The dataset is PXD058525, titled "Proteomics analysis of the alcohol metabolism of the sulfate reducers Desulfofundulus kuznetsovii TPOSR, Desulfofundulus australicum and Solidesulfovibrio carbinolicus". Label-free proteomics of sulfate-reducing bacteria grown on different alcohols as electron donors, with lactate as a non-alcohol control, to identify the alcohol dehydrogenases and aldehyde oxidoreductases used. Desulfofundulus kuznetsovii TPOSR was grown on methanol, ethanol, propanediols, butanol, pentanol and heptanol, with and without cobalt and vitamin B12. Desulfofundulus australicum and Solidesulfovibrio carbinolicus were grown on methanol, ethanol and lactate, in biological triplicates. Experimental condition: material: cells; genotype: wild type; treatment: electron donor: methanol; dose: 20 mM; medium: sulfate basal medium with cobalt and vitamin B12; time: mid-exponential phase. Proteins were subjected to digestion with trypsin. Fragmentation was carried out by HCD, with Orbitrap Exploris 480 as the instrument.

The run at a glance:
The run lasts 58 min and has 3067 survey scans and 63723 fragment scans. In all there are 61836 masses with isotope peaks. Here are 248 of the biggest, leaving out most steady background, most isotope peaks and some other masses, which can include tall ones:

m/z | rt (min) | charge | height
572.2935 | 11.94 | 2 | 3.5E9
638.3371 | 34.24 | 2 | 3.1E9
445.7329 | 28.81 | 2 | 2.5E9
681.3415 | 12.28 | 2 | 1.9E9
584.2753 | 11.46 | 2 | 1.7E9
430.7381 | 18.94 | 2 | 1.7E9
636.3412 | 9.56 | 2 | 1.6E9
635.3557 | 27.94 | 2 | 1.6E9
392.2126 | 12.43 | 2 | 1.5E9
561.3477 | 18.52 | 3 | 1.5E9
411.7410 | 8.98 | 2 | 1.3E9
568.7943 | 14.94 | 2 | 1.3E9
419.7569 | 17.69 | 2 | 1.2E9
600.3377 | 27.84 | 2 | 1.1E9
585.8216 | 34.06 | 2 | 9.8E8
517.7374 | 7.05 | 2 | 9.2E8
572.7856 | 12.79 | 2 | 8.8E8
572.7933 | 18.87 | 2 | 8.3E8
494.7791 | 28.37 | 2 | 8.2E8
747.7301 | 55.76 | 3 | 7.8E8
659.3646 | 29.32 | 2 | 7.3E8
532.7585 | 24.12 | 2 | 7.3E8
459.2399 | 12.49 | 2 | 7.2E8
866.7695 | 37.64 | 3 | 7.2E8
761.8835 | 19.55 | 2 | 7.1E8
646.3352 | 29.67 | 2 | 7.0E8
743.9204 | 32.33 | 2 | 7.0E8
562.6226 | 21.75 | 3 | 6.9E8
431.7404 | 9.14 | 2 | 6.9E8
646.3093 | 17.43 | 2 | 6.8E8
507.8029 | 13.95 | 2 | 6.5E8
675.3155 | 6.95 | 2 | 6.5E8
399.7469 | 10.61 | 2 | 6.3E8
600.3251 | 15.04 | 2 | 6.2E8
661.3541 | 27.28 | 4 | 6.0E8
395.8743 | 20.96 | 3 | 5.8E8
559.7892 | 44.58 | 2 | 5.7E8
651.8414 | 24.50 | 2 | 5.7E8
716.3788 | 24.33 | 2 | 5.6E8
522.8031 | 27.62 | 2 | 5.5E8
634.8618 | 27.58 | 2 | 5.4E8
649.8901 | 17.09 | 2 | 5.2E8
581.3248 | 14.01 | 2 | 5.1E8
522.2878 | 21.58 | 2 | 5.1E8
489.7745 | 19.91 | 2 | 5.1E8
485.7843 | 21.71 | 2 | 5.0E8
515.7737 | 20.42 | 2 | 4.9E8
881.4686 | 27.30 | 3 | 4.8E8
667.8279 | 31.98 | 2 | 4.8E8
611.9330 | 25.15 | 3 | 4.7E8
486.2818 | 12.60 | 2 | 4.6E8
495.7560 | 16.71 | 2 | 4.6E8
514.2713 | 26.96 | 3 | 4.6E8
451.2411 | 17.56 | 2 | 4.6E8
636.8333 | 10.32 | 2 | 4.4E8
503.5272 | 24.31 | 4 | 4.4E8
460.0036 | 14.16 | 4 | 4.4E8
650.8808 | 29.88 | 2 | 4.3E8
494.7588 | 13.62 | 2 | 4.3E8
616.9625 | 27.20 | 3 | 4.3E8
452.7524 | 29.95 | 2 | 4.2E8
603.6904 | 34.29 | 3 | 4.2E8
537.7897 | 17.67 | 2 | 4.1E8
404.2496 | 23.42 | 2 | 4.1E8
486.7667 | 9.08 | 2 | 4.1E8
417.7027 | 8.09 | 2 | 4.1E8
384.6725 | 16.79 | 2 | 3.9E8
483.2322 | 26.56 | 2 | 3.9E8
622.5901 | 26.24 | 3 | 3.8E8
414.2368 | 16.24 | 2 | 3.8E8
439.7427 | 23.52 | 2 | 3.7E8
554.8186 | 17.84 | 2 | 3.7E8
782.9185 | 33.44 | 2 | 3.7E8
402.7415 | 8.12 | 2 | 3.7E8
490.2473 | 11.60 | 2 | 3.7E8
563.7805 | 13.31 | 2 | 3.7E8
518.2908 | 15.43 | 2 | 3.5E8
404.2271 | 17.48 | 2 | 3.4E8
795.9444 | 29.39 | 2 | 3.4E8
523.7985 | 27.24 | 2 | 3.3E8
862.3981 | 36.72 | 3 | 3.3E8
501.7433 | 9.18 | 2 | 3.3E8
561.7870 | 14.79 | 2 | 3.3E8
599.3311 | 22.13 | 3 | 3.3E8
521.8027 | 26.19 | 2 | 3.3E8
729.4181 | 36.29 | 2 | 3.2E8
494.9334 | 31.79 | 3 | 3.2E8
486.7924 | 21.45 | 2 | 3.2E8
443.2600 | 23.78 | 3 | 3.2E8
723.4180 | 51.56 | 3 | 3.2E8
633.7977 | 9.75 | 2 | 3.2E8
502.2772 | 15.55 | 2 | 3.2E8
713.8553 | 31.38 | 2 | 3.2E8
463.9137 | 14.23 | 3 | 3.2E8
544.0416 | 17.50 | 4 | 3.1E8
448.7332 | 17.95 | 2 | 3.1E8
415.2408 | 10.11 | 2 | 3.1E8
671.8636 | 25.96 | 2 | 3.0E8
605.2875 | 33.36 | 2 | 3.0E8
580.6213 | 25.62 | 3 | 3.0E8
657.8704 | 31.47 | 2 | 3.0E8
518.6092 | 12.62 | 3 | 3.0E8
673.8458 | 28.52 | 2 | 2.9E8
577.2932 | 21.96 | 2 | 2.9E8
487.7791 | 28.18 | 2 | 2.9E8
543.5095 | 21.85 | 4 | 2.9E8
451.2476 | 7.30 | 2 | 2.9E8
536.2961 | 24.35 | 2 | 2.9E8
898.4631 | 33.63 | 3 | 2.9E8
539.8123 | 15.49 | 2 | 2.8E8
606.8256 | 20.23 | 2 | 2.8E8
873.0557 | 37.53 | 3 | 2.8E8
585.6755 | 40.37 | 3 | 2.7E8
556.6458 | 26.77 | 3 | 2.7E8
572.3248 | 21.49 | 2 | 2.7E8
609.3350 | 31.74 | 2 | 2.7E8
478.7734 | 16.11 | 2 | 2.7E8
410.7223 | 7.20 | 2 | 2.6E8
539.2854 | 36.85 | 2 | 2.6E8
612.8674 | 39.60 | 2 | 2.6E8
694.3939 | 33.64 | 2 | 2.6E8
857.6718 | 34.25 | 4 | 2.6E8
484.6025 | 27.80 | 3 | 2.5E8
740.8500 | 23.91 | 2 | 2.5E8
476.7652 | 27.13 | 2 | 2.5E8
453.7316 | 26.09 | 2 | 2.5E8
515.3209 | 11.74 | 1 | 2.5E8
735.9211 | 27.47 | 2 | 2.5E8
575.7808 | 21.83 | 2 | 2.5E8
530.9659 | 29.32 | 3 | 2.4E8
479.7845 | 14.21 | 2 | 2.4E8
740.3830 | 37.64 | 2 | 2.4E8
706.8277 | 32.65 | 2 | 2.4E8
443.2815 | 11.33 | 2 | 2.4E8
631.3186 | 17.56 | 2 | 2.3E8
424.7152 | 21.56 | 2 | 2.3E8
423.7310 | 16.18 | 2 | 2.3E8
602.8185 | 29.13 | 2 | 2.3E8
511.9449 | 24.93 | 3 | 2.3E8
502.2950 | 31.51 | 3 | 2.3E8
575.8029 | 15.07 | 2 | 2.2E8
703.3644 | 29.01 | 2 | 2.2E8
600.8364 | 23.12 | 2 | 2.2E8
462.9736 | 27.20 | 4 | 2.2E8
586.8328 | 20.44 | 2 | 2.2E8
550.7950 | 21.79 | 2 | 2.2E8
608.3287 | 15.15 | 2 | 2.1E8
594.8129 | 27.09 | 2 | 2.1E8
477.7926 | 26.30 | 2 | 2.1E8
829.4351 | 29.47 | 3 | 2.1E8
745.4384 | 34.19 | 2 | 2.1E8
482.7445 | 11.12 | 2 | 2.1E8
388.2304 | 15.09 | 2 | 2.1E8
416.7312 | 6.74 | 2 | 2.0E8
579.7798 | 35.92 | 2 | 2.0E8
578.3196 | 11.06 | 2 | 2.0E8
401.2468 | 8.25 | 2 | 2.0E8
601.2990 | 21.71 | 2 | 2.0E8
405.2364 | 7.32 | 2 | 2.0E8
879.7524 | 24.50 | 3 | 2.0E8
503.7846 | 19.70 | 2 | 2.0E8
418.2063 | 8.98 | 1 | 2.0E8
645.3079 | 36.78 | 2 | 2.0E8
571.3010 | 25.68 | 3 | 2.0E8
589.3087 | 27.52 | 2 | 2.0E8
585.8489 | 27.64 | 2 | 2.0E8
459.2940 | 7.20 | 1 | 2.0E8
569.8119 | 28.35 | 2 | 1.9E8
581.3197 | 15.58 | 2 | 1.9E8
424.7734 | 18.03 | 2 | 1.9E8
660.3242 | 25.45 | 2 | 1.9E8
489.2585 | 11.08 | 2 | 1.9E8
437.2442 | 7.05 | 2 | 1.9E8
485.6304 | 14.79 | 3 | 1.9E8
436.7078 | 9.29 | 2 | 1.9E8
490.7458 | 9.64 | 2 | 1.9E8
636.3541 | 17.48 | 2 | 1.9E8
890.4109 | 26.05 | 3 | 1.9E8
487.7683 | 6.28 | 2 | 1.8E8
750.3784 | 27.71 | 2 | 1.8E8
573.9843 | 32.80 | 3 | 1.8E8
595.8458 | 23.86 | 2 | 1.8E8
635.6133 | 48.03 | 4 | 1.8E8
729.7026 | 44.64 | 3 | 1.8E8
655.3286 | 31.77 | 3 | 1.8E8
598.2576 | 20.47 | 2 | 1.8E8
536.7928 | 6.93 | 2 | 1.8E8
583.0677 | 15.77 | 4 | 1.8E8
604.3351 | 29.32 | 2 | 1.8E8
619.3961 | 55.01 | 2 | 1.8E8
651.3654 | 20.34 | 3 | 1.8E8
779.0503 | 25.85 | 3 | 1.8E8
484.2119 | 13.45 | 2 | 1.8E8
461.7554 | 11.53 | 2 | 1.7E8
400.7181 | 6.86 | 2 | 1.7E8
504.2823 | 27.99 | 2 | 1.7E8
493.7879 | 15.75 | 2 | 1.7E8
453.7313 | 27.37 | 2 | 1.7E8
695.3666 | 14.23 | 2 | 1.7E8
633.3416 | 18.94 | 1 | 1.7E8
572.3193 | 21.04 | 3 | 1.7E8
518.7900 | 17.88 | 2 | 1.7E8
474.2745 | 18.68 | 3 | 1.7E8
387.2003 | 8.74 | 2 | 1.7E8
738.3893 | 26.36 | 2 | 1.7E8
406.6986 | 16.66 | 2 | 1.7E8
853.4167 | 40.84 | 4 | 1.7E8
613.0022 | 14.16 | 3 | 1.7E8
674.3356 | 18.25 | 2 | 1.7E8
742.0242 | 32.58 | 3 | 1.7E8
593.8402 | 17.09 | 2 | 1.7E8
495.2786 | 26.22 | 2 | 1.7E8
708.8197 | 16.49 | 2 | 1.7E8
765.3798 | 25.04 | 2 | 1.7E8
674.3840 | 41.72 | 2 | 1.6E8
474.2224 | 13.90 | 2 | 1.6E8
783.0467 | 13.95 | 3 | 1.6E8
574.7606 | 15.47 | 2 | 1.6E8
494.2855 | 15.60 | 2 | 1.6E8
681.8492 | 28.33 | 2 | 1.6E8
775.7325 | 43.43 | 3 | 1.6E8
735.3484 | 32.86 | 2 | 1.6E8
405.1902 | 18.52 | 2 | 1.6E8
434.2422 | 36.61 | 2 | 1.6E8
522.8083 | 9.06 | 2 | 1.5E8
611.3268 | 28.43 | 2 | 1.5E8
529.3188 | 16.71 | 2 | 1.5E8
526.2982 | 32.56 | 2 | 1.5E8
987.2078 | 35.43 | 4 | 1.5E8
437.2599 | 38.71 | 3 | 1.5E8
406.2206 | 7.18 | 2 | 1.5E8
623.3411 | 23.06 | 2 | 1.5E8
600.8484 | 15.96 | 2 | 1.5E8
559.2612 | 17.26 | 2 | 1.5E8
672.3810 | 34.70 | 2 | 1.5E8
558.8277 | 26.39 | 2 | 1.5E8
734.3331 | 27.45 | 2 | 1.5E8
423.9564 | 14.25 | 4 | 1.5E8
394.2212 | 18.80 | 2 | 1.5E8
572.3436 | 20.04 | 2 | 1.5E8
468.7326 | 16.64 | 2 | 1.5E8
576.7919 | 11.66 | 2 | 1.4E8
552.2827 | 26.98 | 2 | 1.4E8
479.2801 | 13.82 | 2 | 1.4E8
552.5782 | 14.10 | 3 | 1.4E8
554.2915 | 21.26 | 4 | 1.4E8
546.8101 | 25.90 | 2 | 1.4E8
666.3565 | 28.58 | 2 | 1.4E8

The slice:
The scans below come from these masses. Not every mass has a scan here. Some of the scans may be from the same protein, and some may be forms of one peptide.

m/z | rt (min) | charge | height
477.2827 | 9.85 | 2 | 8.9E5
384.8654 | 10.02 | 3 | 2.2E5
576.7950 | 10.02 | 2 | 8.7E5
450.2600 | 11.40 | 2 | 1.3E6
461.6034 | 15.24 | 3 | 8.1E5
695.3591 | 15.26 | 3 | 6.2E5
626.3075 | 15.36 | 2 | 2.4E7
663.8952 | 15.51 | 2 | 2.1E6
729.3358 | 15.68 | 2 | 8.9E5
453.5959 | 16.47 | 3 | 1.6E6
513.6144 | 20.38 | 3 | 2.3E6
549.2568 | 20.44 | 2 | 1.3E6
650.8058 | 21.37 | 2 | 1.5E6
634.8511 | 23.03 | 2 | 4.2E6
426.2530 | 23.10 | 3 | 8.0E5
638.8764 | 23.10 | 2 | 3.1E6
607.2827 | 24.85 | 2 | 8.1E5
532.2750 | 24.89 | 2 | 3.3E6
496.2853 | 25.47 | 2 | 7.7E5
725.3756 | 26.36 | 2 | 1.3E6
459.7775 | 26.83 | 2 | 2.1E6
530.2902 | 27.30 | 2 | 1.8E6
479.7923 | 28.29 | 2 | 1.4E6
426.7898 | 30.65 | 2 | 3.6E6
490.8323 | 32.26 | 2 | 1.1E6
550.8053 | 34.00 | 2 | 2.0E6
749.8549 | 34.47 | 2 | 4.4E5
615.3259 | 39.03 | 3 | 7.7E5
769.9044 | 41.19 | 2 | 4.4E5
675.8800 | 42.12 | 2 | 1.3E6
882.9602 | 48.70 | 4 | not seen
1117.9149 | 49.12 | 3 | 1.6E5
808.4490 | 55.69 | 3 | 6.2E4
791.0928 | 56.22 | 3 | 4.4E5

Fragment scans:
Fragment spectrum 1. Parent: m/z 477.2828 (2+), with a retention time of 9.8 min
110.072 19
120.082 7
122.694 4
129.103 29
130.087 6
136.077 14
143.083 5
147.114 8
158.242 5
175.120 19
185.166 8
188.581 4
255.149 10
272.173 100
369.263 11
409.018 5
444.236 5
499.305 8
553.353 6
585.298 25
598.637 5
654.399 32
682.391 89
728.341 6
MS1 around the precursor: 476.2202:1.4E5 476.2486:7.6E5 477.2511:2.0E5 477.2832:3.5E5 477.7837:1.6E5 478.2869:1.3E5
Peak identities:
- 175.120: y(1) +R
- 272.173: y(2) +P
- 585.298: y(5) +PSE
- 369.263: b(3) +VLR
- 553.353: b(5) +PS
- 682.391: b(6) +E
- 255.149: y(2)-NH3
- 185.166: a(2)
- 654.399: a(6)
Best candidate: VLRPSEPR
ID confidence: fair

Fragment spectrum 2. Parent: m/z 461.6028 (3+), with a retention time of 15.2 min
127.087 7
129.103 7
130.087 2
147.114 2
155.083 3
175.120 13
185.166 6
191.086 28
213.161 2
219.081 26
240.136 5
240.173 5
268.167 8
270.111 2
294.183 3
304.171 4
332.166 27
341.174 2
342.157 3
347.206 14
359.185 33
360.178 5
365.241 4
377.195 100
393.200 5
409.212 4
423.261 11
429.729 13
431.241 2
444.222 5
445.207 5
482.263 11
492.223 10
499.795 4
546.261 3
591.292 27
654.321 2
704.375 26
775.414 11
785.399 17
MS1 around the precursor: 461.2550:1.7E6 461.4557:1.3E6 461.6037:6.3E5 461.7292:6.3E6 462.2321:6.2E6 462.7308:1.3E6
Peak identities:
- 175.120: y(1) +R
- 365.241: y(6)²⁺
- 499.795: y(9)²⁺ +PGD
- 423.261: y(11)³⁺ +LR
- 654.321: b(6)
Best candidate: DLRPGDTVVVRR
ID confidence: good

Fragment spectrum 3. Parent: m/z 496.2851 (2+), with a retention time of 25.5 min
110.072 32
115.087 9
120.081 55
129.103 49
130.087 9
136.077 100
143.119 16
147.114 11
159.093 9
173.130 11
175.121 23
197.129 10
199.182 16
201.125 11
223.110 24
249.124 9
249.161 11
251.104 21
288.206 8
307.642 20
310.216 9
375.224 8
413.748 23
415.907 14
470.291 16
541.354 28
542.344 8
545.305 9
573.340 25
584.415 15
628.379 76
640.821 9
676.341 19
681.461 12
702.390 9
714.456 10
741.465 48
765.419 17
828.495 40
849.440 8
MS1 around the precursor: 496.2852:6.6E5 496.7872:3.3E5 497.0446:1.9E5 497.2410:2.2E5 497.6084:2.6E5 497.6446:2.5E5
Peak identities:
- 175.121: y(1) +R
- 288.206: y(2) +L
- 541.354: y(5) +GPV
- 628.379: y(6) +S
- 741.465: y(7) +L
- 828.495: y(8) +S
- 251.104: b(2) +YS
- 223.110: a(2)
- 173.130: internal SL-CO
- 197.129: internal PV
- 201.125: internal SL
- 310.216: internal PVL
- 136.077: imm Y
Best candidate: YSLSGPVLR
ID confidence: firm

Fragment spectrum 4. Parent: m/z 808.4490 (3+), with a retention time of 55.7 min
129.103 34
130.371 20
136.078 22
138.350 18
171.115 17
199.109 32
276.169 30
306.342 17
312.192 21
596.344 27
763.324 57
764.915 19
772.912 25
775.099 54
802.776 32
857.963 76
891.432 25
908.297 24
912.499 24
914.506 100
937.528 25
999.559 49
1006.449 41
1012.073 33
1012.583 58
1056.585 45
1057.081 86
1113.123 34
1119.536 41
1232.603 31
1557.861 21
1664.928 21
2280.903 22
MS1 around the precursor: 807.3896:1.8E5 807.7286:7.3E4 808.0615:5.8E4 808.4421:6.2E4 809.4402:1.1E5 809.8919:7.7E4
Peak identities:
- 276.169: y(2) +TR
- 763.324: y(7)
- 891.432: y(8) +K
- 1006.449: y(9) +D
- 1119.536: y(10) +L
- 1232.603: y(11) +L
- 772.912: y(14)²⁺ +AQL
- 857.963: y(16)²⁺ +GI
- 914.506: y(17)²⁺ +L
- 999.559: y(19)²⁺ +GI
- 1056.585: y(20)²⁺ +N
- 1113.123: y(21)²⁺ +L
- 199.109: b(2) +TP
- 312.192: b(3) +L
- 596.344: b(6) +NGI
- 171.115: a(2)
- 802.776: parent-NH3³⁺
- 1057.081: y(20)²⁺ 13C
Best candidate: TPLNGILGIAQLLLDKGGDEETR
ID confidence: firm

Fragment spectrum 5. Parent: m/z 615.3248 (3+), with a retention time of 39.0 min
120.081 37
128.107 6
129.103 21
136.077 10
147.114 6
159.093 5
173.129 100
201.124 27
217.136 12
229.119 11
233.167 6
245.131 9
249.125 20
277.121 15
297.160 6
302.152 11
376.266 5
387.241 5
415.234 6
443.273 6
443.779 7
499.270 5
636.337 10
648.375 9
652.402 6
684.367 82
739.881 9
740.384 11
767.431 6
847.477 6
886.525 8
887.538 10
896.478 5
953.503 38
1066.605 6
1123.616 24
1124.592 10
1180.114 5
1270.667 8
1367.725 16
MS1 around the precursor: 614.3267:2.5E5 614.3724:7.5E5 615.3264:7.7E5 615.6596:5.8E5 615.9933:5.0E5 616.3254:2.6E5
Peak identities:
- 147.114: y(1) +K
- 652.402: y(5)
- 767.431: y(6) +D
- 896.478: y(7) +E
- 953.503: y(8) +G
- 1123.616: y(10) +GI
- 1270.667: y(11) +F
- 1367.725: y(12) +P
- 684.367: y(12)²⁺
- 201.124: b(2) +SI
- 129.103: y(1)-H2O
- 739.881: y(13)-H2O²⁺
- 740.384: y(13)-NH3²⁺
- 173.129: a(2)
- 217.136: internal PF-CO
- 245.131: internal PF
- 249.125: internal FE-CO
- 277.121: internal FE
- 302.152: internal PFG
- 415.234: internal PFGI
- 120.081: imm F
- 136.077: imm Y
Best candidate: SIFEPFGIGEDYLTKK
ID confidence: firm

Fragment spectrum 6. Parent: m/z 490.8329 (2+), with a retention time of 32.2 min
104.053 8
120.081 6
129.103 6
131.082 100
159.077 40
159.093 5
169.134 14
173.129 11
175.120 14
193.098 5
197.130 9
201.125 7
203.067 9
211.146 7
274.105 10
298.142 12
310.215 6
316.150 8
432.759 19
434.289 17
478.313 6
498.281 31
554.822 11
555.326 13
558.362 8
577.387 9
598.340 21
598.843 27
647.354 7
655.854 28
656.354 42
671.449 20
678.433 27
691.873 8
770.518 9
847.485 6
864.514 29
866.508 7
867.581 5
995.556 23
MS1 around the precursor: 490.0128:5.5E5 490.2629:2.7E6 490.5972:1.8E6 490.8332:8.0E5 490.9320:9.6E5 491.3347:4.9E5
Peak identities:
- 558.362: y(5)
- 671.449: y(6) +L
- 770.518: y(7) +V
- 867.581: y(8) +P
- 434.289: y(8)²⁺
- 211.146: b(2) +LP
- 310.215: b(3) +V
- 129.103: y(1)-H2O
Best candidate: LPVLIALNK
ID confidence: good

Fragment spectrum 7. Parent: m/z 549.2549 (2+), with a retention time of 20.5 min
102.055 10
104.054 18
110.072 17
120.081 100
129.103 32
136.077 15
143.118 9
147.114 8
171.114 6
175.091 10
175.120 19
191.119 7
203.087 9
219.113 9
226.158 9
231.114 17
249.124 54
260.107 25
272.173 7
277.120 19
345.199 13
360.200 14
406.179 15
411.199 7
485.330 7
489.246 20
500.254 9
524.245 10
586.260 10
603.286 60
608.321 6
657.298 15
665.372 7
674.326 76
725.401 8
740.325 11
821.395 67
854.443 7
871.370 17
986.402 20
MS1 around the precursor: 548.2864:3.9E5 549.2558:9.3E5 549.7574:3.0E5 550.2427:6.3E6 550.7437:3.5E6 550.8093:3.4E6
Peak identities:
- 175.120: y(1) +R
- 360.200: y(3) +AN
- 489.246: y(4) +E
- 603.286: y(5) +N
- 674.326: y(6) +A
- 821.395: y(7) +F
- 411.199: y(7)²⁺
- 277.120: b(2) +EF
- 586.260: y(5)-NH3
- 657.298: y(6)-NH3
- 406.179: b(3)-H2O
- 102.055: a(1)
- 249.124: a(2)
- 191.119: internal FA-CO
- 219.113: internal FA
- 120.081: imm F
Best candidate: EFFANEANR
ID confidence: firm

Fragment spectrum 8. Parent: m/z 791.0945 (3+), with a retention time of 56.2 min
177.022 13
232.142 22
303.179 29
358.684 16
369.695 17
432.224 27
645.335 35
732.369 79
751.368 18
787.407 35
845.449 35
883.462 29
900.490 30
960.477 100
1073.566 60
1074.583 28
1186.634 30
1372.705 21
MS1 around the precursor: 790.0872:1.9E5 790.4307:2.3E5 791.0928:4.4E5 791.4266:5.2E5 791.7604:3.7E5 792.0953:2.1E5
Peak identities:
- 232.142: y(2) +GR
- 303.179: y(3) +A
- 432.224: y(4) +E
- 645.335: y(6) +NV
- 732.369: y(7) +S
- 845.449: y(8) +L
- 960.477: y(9) +D
- 1073.566: y(10) +L
- 1186.634: y(11) +L
- 1372.705: y(13) +GE
- 787.407: b(8)
- 900.490: b(9) +I
- 883.462: b(9)-NH3
Best candidate: QSAATLTNIVGELLDLSNVEAGR
ID confidence: firm

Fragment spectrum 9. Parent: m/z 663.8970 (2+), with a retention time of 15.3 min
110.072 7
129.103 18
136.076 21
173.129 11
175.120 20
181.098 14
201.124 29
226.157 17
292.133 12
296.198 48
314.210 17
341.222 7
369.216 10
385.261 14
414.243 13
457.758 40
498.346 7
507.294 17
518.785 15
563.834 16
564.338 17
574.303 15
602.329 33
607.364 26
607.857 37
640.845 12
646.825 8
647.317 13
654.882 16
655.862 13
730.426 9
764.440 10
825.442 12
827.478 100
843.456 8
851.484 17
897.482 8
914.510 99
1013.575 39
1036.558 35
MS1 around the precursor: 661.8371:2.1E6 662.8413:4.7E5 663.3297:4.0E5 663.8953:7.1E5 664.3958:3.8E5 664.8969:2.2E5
Peak identities:
- 175.120: y(1) +R
- 602.329: y(5)
- 730.426: y(6) +K
- 827.478: y(7) +P
- 414.243: y(7)²⁺
- 914.510: y(8) +S
- 457.758: y(8)²⁺
- 1013.575: y(9) +V
- 507.294: y(9)²⁺
- 563.834: y(10)²⁺ +I
- 201.124: b(2) +IS
- 314.210: b(3) +I
- 897.482: y(8)-NH3
- 296.198: b(3)-H2O
- 173.129: a(2)
- 654.882: parent-H2O²⁺
- 226.157: internal PK
- 564.338: y(10)²⁺ 13C
Best candidate: ISIVSPKPQTTR
ID confidence: firm

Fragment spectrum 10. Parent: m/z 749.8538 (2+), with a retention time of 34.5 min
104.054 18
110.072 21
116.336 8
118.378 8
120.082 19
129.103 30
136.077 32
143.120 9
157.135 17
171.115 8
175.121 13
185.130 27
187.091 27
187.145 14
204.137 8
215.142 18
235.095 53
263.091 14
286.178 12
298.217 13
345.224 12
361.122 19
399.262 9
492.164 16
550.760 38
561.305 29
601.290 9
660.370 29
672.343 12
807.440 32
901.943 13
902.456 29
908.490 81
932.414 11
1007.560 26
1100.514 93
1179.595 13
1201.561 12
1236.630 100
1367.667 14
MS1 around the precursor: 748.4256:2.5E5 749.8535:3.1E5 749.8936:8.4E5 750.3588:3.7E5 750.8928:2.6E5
Peak identities:
- 175.121: y(1) +R
- 345.224: y(3) +LG
- 561.305: y(5) +SE
- 660.370: y(6) +V
- 807.440: y(7) +F
- 908.490: y(8) +T
- 1007.560: y(9) +V
- 1179.595: y(11) +GD
- 1236.630: y(12) +G
- 1367.667: y(13) +M
- 263.091: b(2) +MM
- 492.164: b(5) +GGD
- 235.095: a(2)
- 143.120: internal LG-CO
- 171.115: internal LG
- 361.122: internal MGGD
- 104.054: imm M
- 120.082: imm F
Best candidate: MMGGDVTFVSELGR
ID confidence: good
Likely also present: LALTPAMESAFYGK, 2+, precursor 749.89. Ions: b(2) 185.130, y(2) 204.137, b(3) 298.217, b(4) 399.262, y(6) 672.343, y(10) 1100.514, y(11) 1201.561

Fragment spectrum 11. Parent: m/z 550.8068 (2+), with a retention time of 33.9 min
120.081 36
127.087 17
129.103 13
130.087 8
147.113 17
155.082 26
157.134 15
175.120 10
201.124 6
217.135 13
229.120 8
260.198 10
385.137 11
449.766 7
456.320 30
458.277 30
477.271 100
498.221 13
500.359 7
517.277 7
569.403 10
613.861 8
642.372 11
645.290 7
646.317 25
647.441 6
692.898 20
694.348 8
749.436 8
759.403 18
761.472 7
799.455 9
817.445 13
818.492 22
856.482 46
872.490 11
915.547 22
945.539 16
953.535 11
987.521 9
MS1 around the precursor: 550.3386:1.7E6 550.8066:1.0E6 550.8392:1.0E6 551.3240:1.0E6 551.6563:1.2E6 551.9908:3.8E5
Peak identities:
- 175.120: y(1) +R
- 517.277: y(4) +NLD
- 646.317: y(5) +E
- 759.403: y(6) +L
- 872.490: y(7) +L
- 987.521: y(8) +D
- 229.120: b(2) +LD
- 201.124: a(2)
Best candidate: LDLLENLDR
ID confidence: good
Likely also present: ALPGNFVILR, 2+, precursor 550.34. Ions: y(4) 500.359, y(6) 761.472, y(7) 818.492, y(8) 915.547

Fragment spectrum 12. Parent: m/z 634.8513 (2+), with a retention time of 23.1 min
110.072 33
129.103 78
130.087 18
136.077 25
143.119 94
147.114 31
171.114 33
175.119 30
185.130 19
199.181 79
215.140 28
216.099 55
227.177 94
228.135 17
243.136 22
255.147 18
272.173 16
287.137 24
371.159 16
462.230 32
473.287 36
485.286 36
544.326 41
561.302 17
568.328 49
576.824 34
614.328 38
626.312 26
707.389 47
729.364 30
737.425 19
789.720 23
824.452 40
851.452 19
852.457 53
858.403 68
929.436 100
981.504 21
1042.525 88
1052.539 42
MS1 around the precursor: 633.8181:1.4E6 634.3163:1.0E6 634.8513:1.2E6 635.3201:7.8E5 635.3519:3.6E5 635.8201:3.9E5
Peak identities:
- 175.119: y(1) +R
- 485.286: y(4) +PVN
- 614.328: y(5) +E
- 729.364: y(6) +D
- 858.403: y(7) +E
- 929.436: y(8) +A
- 1042.525: y(9) +L
- 227.177: b(2) +IL
- 199.181: a(2)
Best candidate: ILLAEDEPVNR
ID confidence: firm

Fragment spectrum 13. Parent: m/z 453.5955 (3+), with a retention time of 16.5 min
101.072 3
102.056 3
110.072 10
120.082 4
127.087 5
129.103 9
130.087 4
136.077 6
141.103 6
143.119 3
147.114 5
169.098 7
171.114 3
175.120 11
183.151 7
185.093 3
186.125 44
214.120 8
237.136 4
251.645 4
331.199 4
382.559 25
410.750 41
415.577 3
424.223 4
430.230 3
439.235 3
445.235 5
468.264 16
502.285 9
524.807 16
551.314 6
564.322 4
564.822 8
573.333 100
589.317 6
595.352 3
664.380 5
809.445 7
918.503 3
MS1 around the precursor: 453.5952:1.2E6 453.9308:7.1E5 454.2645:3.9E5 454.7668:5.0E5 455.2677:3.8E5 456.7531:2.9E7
Peak identities:
- 175.120: y(1) +R
- 551.314: y(5)
- 410.750: y(7)²⁺ +LR
- 468.264: y(8)²⁺ +D
- 524.807: y(9)²⁺ +L
- 573.333: y(10)²⁺ +P
- 382.559: y(10)³⁺
- 214.120: b(2) +NV
- 918.503: y(8)-NH3
- 564.322: y(10)-H2O²⁺
- 564.822: y(10)-NH3²⁺
- 186.125: a(2)
- 110.072: imm H
Best candidate: NVPLDLRPHAAR
ID confidence: firm

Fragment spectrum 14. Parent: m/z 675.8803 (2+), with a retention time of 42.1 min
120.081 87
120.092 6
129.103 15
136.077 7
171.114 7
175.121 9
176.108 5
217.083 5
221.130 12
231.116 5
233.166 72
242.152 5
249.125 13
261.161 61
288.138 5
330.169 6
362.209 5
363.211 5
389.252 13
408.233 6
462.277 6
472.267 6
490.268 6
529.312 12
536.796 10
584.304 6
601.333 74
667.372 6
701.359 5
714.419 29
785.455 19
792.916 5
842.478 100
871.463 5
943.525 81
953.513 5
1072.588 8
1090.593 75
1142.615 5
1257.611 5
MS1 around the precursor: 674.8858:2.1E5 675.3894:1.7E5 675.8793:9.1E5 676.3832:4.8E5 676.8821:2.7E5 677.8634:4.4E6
Peak identities:
- 175.121: y(1) +R
- 389.252: y(3) +LT
- 601.333: y(5) +PD
- 714.419: y(6) +L
- 785.455: y(7) +A
- 842.478: y(8) +G
- 943.525: y(9) +T
- 472.267: y(9)²⁺
- 1090.593: y(10) +F
- 261.161: b(2) +FL
- 408.233: b(3) +F
- 584.304: y(5)-NH3
- 1072.588: y(10)-H2O
- 536.796: y(10)-H2O²⁺
- 233.166: a(2)
- 667.372: parent-NH3²⁺
- 221.130: internal FT-CO
- 242.152: internal GAL
- 249.125: internal FT
- 362.209: internal LFT
- 120.081: imm F
Best candidate: FLFTGALPDLTR
ID confidence: firm
Likely also present: TDIAVAVVDAAEGLGDPERK, 3+, precursor 676.03. Ions: b(2) 217.083, b(3) 330.169, y(4) 529.312, y(6) 701.359, y(8) 871.463, y(12) 1257.611

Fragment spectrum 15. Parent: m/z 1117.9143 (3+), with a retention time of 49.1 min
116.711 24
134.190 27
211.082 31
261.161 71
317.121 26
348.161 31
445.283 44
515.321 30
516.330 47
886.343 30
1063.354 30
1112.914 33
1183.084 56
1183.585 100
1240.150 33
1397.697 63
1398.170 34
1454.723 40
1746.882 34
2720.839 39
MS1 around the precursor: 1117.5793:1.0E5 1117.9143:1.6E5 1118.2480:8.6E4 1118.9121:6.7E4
Peak identities:
- 515.321: y(5)
- 1183.084: y(21)²⁺
- 261.161: b(2) +LF
- 445.283: b(4) +LA
- 1183.585: y(21)²⁺ 13C
Best candidate: LFLALGEELPYSTAVTIEDWDEQSKPGLTK at M+1
ID confidence: tentative

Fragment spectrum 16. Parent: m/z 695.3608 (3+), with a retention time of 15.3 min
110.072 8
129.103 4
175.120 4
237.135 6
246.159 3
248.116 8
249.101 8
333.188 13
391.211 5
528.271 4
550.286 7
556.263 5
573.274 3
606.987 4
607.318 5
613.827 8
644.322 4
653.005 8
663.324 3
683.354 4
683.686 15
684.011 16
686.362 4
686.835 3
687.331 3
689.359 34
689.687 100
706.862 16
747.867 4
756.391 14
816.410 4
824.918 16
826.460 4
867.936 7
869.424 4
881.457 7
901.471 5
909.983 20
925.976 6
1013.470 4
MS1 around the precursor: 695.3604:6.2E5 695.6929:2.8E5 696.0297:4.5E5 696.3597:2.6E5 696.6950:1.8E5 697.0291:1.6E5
Peak identities:
- 175.120: y(1) +R
- 333.188: y(3) +GT
- 613.827: y(10)²⁺
- 706.862: y(12)²⁺ +GE
- 756.391: y(13)²⁺ +V
- 824.918: y(14)²⁺ +H
- 881.457: y(15)²⁺ +L
- 909.983: y(16)²⁺ +G
- 606.987: y(16)³⁺
- 683.354: y(6)-H2O
- 747.867: y(13)-NH3²⁺
- 816.410: y(14)-NH3²⁺
- 901.471: y(16)-NH3²⁺
- 248.116: b(2)-H2O
- 249.101: b(2)-NH3
- 556.263: b(5)-NH3
- 867.936: b(15)-NH3²⁺
- 689.359: parent-H2O³⁺
- 689.687: parent-NH3³⁺
- 237.135: internal HV
- 110.072: imm H
- 607.318: y(16)³⁺ 13C
Best candidate: QHGLHVGEHQFLRPDGTR
ID confidence: good

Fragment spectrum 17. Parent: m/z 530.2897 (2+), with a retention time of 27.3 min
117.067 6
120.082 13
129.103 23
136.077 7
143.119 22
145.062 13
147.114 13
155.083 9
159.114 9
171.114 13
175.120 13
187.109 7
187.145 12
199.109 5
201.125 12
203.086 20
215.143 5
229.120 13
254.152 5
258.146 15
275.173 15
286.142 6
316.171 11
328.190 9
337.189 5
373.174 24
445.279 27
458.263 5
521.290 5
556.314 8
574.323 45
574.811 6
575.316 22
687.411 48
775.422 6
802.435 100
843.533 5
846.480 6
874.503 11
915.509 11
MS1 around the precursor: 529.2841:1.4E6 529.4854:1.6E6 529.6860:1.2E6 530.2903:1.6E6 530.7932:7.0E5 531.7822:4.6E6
Peak identities:
- 147.114: y(1) +K
- 275.173: y(3) +GA
- 445.279: y(5) +GL
- 574.323: y(6) +E
- 687.411: y(7) +I
- 802.435: y(8) +D
- 458.263: y(9)²⁺ +L
- 145.062: b(2) +SG
- 258.146: b(3) +L
- 373.174: b(4) +D
- 129.103: y(1)-H2O
- 201.125: y(2)-NH3
- 556.314: y(6)-H2O
- 117.067: a(2)
- 521.290: parent-H2O²⁺
- 143.119: internal GL-CO
- 171.114: internal GL
- 229.120: internal LD
- 286.142: internal GLD
Best candidate: SGLDIEGLGAK
ID confidence: firm

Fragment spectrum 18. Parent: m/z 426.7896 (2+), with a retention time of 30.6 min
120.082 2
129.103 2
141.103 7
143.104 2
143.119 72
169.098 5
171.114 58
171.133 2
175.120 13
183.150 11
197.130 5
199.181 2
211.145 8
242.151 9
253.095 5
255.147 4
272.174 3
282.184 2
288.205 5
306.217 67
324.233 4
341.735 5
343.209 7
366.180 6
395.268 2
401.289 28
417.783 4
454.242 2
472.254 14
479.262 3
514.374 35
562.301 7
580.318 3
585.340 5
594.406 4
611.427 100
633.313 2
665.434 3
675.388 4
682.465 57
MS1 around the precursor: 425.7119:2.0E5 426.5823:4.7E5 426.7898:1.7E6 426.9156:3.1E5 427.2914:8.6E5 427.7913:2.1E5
Peak identities:
- 175.120: y(1) +R
- 288.205: y(2) +L
- 401.289: y(3) +L
- 514.374: y(4) +L
- 611.427: y(5) +P
- 306.217: y(5)²⁺
- 682.465: y(6) +A
- 341.735: y(6)²⁺
- 171.114: b(2) +GI
- 242.151: b(3) +A
- 594.406: y(5)-NH3
- 665.434: y(6)-NH3
- 143.119: a(2)
- 417.783: parent-H2O²⁺
- 141.103: internal AP-CO
- 169.098: internal AP
- 183.150: internal PL-CO
- 211.145: internal PL
- 282.184: internal IAP
- 324.233: internal PLL
- 395.268: internal IAPL
Best candidate: GIAPLLLR
ID confidence: firm

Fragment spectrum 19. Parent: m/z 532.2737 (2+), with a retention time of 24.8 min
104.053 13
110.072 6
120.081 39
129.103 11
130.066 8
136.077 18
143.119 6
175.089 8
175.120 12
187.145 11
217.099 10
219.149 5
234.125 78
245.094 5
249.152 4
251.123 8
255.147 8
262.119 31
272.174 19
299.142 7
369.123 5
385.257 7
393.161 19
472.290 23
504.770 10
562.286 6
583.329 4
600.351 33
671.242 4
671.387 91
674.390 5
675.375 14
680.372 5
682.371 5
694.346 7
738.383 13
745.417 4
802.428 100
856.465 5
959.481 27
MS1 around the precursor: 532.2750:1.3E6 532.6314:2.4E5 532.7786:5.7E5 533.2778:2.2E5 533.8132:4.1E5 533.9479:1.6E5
Peak identities:
- 175.120: y(1) +R
- 272.174: y(2) +P
- 385.257: y(3) +L
- 472.290: y(4) +S
- 600.351: y(5) +Q
- 671.387: y(6) +A
- 802.428: y(7) +M
- 262.119: b(2) +NF
- 393.161: b(3) +M
- 255.147: y(2)-NH3
- 245.094: b(2)-NH3
- 234.125: a(2)
- 104.053: imm M
- 120.081: imm F
Best candidate: NFMAQSLPR
ID confidence: firm

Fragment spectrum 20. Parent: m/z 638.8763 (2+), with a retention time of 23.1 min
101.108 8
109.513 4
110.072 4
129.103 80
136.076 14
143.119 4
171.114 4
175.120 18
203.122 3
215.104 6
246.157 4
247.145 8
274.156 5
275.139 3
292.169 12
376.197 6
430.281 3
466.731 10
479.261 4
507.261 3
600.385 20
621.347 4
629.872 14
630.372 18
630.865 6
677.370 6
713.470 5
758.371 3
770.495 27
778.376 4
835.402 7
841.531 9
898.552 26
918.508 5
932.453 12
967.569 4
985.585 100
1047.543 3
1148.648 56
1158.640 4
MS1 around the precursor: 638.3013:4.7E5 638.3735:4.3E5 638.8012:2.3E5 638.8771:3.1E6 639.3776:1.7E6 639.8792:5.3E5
Peak identities:
- 175.120: y(1) +R
- 246.157: y(2) +A
- 430.281: y(4) +AI
- 600.385: y(6) +GL
- 713.470: y(7) +L
- 770.495: y(8) +G
- 841.531: y(9) +A
- 898.552: y(10) +G
- 985.585: y(11) +S
- 1148.648: y(12) +Y
- 292.169: b(2) +KY
- 507.261: b(5) +SGA
- 677.370: b(7) +GL
- 918.508: b(10) +GLA
- 967.569: y(11)-H2O
- 274.156: b(2)-H2O
- 275.139: b(2)-NH3
- 101.108: a(1)
- 479.261: a(5)
- 629.872: parent-H2O²⁺
- 143.119: internal GL-CO
- 171.114: internal GL
- 136.076: imm Y
- 630.372: parent-H2O²⁺ 13C
Best candidate: KYSGAGLGLAIAR
ID confidence: firm

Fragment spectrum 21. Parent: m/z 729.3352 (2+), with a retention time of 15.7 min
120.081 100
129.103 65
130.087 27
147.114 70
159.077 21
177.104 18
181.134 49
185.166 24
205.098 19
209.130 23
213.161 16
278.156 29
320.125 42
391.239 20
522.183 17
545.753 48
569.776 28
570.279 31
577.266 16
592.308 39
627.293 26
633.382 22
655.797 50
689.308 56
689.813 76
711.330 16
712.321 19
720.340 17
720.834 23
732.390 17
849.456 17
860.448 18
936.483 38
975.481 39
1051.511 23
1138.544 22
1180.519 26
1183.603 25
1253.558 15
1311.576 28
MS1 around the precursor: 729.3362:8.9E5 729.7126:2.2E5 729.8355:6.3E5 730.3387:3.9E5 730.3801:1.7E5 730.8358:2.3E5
Peak identities:
- 147.114: y(1) +K
- 278.156: y(2) +M
- 391.239: y(3) +L
- 633.382: y(5) +KN
- 849.456: y(7) +TD
- 936.483: y(8) +S
- 1051.511: y(9) +D
- 1138.544: y(10) +S
- 569.776: y(10)²⁺
- 1253.558: y(11) +D
- 627.293: y(11)²⁺
- 655.797: y(12)²⁺ +G
- 205.098: b(2) +FG
- 320.125: b(3) +D
- 522.183: b(5) +SD
- 1180.519: b(11)
- 1311.576: b(12) +M
- 129.103: y(1)-H2O
- 130.087: y(1)-NH3
- 177.104: a(2)
- 720.340: parent-H2O²⁺
- 120.081: imm F
- 570.279: y(10)²⁺ 13C
Best candidate: FGDSDSTDKNLMK
ID confidence: firm

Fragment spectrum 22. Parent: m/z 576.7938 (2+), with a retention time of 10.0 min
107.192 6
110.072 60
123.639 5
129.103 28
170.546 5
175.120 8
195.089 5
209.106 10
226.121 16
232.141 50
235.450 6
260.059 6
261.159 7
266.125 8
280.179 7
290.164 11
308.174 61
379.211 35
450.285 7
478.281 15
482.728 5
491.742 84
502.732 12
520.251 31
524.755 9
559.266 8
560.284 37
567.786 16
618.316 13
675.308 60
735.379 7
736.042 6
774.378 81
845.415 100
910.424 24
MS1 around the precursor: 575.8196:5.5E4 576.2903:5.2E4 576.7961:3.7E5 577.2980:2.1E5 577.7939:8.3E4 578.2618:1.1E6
Peak identities:
- 175.120: y(1) +R
- 232.141: y(2) +G
- 560.284: y(6)
- 675.308: y(7) +D
- 774.378: y(8) +V
- 845.415: y(9) +A
- 491.742: y(10)²⁺ +H
- 520.251: y(11)²⁺ +G
- 308.174: b(3) +LGH
- 379.211: b(4) +A
- 478.281: b(5) +V
- 735.379: b(8) +DAA
- 290.164: b(3)-H2O
- 280.179: a(3)
- 450.285: a(5)
- 567.786: parent-H2O²⁺
- 195.089: internal GH
- 209.106: internal HA
- 266.125: internal GHA
- 110.072: imm H
Best candidate: LGHAVDAAADGR
ID confidence: firm

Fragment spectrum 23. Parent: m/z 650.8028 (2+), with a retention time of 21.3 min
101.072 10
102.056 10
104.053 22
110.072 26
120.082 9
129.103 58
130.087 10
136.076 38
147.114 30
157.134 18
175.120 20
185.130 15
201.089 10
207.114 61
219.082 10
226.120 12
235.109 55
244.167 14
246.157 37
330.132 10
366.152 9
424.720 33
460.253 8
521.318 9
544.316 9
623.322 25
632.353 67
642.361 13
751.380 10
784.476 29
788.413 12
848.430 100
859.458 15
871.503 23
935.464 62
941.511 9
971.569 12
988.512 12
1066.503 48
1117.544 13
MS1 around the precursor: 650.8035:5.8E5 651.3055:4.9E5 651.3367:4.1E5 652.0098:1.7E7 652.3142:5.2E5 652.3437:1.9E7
Peak identities:
- 175.120: y(1) +R
- 246.157: y(2) +A
- 460.253: y(4) +VD
- 623.322: y(5) +Y
- 751.380: y(6) +Q
- 848.430: y(7) +P
- 424.720: y(7)²⁺
- 935.464: y(8) +S
- 1066.503: y(9) +M
- 235.109: b(2) +AY
- 366.152: b(3) +M
- 207.114: a(2)
- 219.082: internal MS
- 226.120: internal PQ
- 101.072: imm Q
- 104.053: imm M
- 136.076: imm Y
Best candidate: AYMSPQYVDAR
ID confidence: good

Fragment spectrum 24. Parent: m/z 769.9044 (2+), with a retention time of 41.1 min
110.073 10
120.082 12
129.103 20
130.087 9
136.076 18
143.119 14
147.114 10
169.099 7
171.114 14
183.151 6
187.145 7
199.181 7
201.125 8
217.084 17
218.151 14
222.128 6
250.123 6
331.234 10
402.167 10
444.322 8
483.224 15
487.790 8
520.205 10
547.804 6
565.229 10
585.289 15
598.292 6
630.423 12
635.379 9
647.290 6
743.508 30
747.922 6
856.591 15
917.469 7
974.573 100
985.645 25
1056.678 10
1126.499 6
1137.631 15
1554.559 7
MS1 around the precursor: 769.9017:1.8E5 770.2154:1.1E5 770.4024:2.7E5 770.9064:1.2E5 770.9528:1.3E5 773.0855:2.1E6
Peak identities:
- 974.573: y(8)
- 487.790: y(8)²⁺
- 1137.631: y(9) +Y
- 217.084: b(2) +TD
- 402.167: b(4) +AN
- 565.229: b(5) +Y
- 120.082: imm F
- 136.076: imm Y
Best candidate: TDANYPIEIFSIR
ID confidence: good

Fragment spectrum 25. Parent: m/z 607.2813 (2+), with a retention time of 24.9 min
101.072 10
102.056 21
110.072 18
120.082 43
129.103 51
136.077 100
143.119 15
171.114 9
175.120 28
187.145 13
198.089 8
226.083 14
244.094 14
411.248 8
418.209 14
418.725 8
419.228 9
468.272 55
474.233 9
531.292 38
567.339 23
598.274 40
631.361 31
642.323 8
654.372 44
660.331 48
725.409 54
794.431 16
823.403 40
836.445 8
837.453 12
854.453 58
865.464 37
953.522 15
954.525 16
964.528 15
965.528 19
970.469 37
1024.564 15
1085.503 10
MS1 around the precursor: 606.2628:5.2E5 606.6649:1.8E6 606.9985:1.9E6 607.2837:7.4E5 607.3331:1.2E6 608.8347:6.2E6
Peak identities:
- 175.120: y(1) +R
- 418.209: y(3) +NE
- 531.292: y(4) +L
- 660.331: y(5) +E
- 823.403: y(6) +Y
- 970.469: y(7) +F
- 1085.503: y(8) +D
- 244.094: b(2) +QD
- 642.323: y(5)-H2O
- 226.083: b(2)-H2O
- 101.072: a(1)
- 598.274: parent-H2O²⁺
- 102.056: imm E
- 120.082: imm F
- 136.077: imm Y
Best candidate: QDFYELNER
ID confidence: firm
Likely also present: KFLGNAYAVEASVGHVR, 3+, precursor 606.66. Ions: y(3) 411.248, y(4) 468.272, y(5) 567.339, b(6) 631.361, y(6) 654.372, y(7) 725.409, y(8) 854.453, b(8) 865.464, y(9) 953.522, b(9) 964.528, y(10) 1024.564

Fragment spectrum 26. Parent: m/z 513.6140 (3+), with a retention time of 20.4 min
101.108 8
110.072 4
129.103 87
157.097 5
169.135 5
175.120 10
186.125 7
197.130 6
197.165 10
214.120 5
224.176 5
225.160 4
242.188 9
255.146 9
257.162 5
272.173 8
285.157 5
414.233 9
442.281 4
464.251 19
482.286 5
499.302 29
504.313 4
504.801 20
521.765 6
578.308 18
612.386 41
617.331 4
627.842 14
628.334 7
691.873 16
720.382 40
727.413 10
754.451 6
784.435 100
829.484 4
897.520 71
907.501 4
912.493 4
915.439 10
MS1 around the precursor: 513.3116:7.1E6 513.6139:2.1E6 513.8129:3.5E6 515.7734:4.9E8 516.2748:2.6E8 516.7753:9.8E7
Peak identities:
- 175.120: y(1) +R
- 464.251: y(8)²⁺
- 521.765: y(9)²⁺ +D
- 578.308: y(10)²⁺ +L
- 627.842: y(11)²⁺ +V
- 691.873: y(13)²⁺ +GA
- 720.382: y(14)²⁺ +G
- 157.097: b(2) +VG
- 214.120: b(3) +G
- 285.157: b(4) +A
- 129.103: a(2)
- 186.125: a(3)
- 257.162: a(4)
- 110.072: imm H
Best candidate: VGGAVLDGFASRPHR
ID confidence: firm
Likely also present: KLGDIGGIPR, 2+, precursor 513.31. Ions: b(2) 242.188, y(2) 272.173, y(4) 442.281, y(5) 499.302, y(6) 612.386, y(7) 727.413, b(8) 754.451, y(8) 784.435, y(9) 897.520

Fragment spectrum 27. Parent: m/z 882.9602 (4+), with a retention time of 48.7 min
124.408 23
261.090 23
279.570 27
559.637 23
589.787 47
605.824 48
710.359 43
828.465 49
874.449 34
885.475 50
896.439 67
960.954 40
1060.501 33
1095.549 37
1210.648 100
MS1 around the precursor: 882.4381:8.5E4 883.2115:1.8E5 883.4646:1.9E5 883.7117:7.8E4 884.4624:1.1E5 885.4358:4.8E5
Peak identities:
- 828.465: y(8)
- 885.475: y(9) +G
- 1210.648: y(12) +PDI
- 605.824: y(12)²⁺
- 589.787: b(11)²⁺
- 710.359: b(14)²⁺ +LGA
- 896.439: b(18)²⁺
- 960.954: b(19)²⁺ +E
Best candidate: TLAGHFHDLDALGAATAEELTALPDIGPEVAGSIR
ID confidence: tentative

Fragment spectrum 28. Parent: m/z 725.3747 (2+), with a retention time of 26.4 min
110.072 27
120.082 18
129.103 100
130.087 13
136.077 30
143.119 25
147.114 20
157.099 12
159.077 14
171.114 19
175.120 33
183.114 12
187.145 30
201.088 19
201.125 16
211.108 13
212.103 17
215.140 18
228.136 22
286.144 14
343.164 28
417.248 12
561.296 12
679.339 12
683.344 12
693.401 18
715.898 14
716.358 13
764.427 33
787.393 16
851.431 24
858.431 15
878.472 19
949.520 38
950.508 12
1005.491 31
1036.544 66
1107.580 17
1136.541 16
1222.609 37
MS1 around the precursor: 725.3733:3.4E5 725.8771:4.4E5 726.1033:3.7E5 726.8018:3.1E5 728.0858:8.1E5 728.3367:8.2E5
Peak identities:
- 175.120: y(1) +R
- 417.248: y(3) +LE
- 693.401: y(5) +YI
- 764.427: y(6) +A
- 878.472: y(7) +N
- 949.520: y(8) +A
- 1036.544: y(9) +S
- 1107.580: y(10) +A
- 1222.609: y(11) +D
- 228.136: b(2) +LN
- 343.164: b(3) +D
- 211.108: b(2)-NH3
- 716.358: parent-H2O²⁺
- 159.077: internal AS
- 136.077: imm Y
Best candidate: LNDASANAYILER
ID confidence: firm

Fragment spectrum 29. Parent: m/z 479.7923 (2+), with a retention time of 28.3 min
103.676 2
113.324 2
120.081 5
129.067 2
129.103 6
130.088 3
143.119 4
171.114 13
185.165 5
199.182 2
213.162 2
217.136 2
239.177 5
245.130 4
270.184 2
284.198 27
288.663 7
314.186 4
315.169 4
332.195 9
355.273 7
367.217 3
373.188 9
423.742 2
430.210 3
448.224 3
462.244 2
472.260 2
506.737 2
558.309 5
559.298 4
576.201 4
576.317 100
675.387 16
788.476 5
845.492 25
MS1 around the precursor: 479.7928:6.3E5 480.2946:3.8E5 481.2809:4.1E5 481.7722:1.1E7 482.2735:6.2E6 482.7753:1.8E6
Peak identities:
- 332.195: y(3) +QGK
- 576.317: y(5) +PF
- 288.663: y(5)²⁺
- 675.387: y(6) +V
- 788.476: y(7) +L
- 845.492: y(8) +G
- 171.114: b(2) +IG
- 284.198: b(3) +L
- 129.103: y(1)-H2O
- 130.088: y(1)-NH3
- 314.186: y(3)-H2O
- 315.169: y(3)-NH3
- 143.119: a(2)
- 185.165: internal LV-CO
- 213.162: internal LV
- 217.136: internal PF-CO
- 245.130: internal PF
- 270.184: internal GLV
- 373.188: internal PFQ
- 430.210: internal PFQG
- 472.260: internal VPFQ
- 120.081: imm F
Best candidate: IGLVPFQGK
ID confidence: firm

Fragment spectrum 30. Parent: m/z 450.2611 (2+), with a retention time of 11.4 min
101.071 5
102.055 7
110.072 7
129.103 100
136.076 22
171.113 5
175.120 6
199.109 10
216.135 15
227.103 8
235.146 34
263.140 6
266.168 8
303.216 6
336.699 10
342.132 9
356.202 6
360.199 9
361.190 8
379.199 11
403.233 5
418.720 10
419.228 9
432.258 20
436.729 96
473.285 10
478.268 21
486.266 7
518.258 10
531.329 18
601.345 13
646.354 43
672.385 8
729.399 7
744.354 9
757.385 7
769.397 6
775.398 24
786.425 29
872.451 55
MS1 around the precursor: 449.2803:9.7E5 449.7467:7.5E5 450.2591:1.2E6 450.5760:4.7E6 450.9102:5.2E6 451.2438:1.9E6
Peak identities:
- 175.120: y(1) +R
- 360.199: y(3) +GQ
- 473.285: y(4) +L
- 601.345: y(5) +Q
- 729.399: y(6) +Q
- 786.425: y(7) +G
- 171.113: b(2) +IG
- 769.397: y(7)-NH3
- 101.071: imm Q
Best candidate: IGQQLGQR
ID confidence: good
Likely also present: SKYVPEDVERK, 3+, precursor 450.58. Ions: b(2) 216.135, y(2) 303.216, b(3) 379.199, y(3) 432.258, b(4) 478.268, y(4) 531.329, y(5) 646.354, y(6) 775.398, y(7) 872.451

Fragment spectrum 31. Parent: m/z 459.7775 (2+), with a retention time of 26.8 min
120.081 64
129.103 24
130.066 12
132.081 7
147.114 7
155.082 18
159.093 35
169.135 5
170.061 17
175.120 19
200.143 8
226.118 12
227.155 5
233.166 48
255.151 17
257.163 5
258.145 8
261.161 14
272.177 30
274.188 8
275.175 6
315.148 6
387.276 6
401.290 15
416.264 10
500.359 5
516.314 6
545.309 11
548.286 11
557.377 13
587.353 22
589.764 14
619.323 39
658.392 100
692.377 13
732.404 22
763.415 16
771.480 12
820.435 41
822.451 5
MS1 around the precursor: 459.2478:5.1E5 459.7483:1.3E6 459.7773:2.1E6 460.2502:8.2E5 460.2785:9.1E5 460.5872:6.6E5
Peak identities:
- 175.120: y(1) +R
- 274.188: y(2) +V
- 387.276: y(3) +I
- 516.314: y(4) +E
- 587.353: y(5) +A
- 658.392: y(6) +A
- 771.480: y(7) +L
- 261.161: b(2) +FL
- 257.163: y(2)-NH3
- 233.166: a(2)
- 120.081: imm F
Best candidate: FLAAEIVR
ID confidence: firm

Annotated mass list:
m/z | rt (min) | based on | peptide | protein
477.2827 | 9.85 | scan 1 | VLRPSEPR (uncertain) | Uncharacterized protein (A0A4P6HYY7), if the peptide is right
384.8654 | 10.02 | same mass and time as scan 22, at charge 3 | LGHAVDAAADGR | histidine kinase (A0A4P6HUV4)
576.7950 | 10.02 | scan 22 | LGHAVDAAADGR | histidine kinase (A0A4P6HUV4)
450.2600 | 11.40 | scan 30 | IGQQLGQR | VWA domain-containing protein (A0A4P6HQ55)
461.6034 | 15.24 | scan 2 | DLRPGDTVVVRR | ligA
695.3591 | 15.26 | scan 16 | QHGLHVGEHQFLRPDGTR | histidine kinase (A0A4P6HUV4)
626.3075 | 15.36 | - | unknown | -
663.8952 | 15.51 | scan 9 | ISIVSPKPQTTR | era
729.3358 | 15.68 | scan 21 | FGDSDSTDKNLMK | VWA domain-containing protein (A0A4P6HQ55)
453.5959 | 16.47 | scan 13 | NVPLDLRPHAAR | ligA
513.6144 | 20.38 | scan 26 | VGGAVLDGFASRPHR | ligA
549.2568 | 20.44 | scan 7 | EFFANEANR | ligA
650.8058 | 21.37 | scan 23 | AYMSPQYVDAR | Uncharacterized protein (A0A4P6HYY7)
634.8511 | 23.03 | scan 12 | ILLAEDEPVNR | histidine kinase (A0A4P6HUV4)
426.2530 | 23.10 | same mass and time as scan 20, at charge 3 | KYSGAGLGLAIAR | histidine kinase (A0A4P6HUV4)
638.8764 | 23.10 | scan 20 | KYSGAGLGLAIAR | histidine kinase (A0A4P6HUV4)
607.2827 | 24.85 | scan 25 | QDFYELNER | ligA
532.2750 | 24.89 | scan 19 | NFMAQSLPR | histidine kinase (A0A4P6HUV4)
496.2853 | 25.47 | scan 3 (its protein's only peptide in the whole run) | YSLSGPVLR | nuoD (rests on one peptide)
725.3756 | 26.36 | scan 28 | LNDASANAYILER | Uncharacterized protein (A0A4P6HYY7)
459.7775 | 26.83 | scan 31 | FLAAEIVR | era
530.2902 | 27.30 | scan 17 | SGLDIEGLGAK | ligA
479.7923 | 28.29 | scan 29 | IGLVPFQGK | VWA domain-containing protein (A0A4P6HQ55)
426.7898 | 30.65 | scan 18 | GIAPLLLR | era
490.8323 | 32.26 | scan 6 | LPVLIALNK | era
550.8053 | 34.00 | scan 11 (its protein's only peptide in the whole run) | LDLLENLDR | NADP-dependent succinic semialdehyde dehydrogenase (A0A4P6HIN1) (rests on one peptide)
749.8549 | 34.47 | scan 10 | MMGGDVTFVSELGR | histidine kinase (A0A4P6HUV4)
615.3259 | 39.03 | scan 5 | SIFEPFGIGEDYLTKK | histidine kinase (A0A4P6HUV4)
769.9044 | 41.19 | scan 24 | TDANYPIEIFSIR | VWA domain-containing protein (A0A4P6HQ55)
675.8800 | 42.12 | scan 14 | FLFTGALPDLTR | ligA
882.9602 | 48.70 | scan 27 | TLAGHFHDLDALGAATAEELTALPDIGPEVAGSIR (uncertain) | ligA, if the peptide is right
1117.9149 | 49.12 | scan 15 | LFLALGEELPYSTAVTIEDWDEQSKPGLTK at M+1 (uncertain) | era, if the peptide is right
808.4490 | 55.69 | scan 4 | TPLNGILGIAQLLLDKGGDEETR | histidine kinase (A0A4P6HUV4)
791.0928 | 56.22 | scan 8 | QSAATLTNIVGELLDLSNVEAGR | histidine kinase (A0A4P6HUV4)

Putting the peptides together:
- Scans 2, 7, 13, 14, 17, 25 and 26: 7 peptides of DNA ligase (ligA, A0A4P6HS16, Solidesulfovibrio carbinolicus). These scans cover residues 64-78, 160-171, 191-199, 384-395, 462-472, 578-586 and 619-630 of its 701 residues. Scan 27 may belong here too.
- Scans 4, 5, 8, 10, 12, 16, 19, 20 and 22: 9 peptides of histidine kinase (C3Y92_19400, A0A4P6HUV4, Solidesulfovibrio carbinolicus). These scans cover residues 125-142, 205-227, 235-257, 277-285, 373-400, 405-418, 461-471 and 481-492 of its 581 residues.
- Scans 6, 9, 18 and 31: 4 peptides of GTPase Era (era, A0A4P6HPZ0, Solidesulfovibrio carbinolicus). These scans cover residues 32-43, 71-78, 122-130 and 197-204 of its 305 residues. Scan 15 may belong here too.
- Scans 21, 24, 29 and 30: 4 peptides of VWA domain-containing protein (C3Y92_05025, A0A4P6HQ55, Solidesulfovibrio carbinolicus). These scans cover residues 163-171, 380-405 and 434-441 of its 453 residues.
- Scans 23 and 28: 2 peptides of Uncharacterized protein (C3Y92_04705, A0A4P6HYY7, Solidesulfovibrio carbinolicus). These scans cover residues 92-102 and 116-128 of its 153 residues. Scan 1 may belong here too.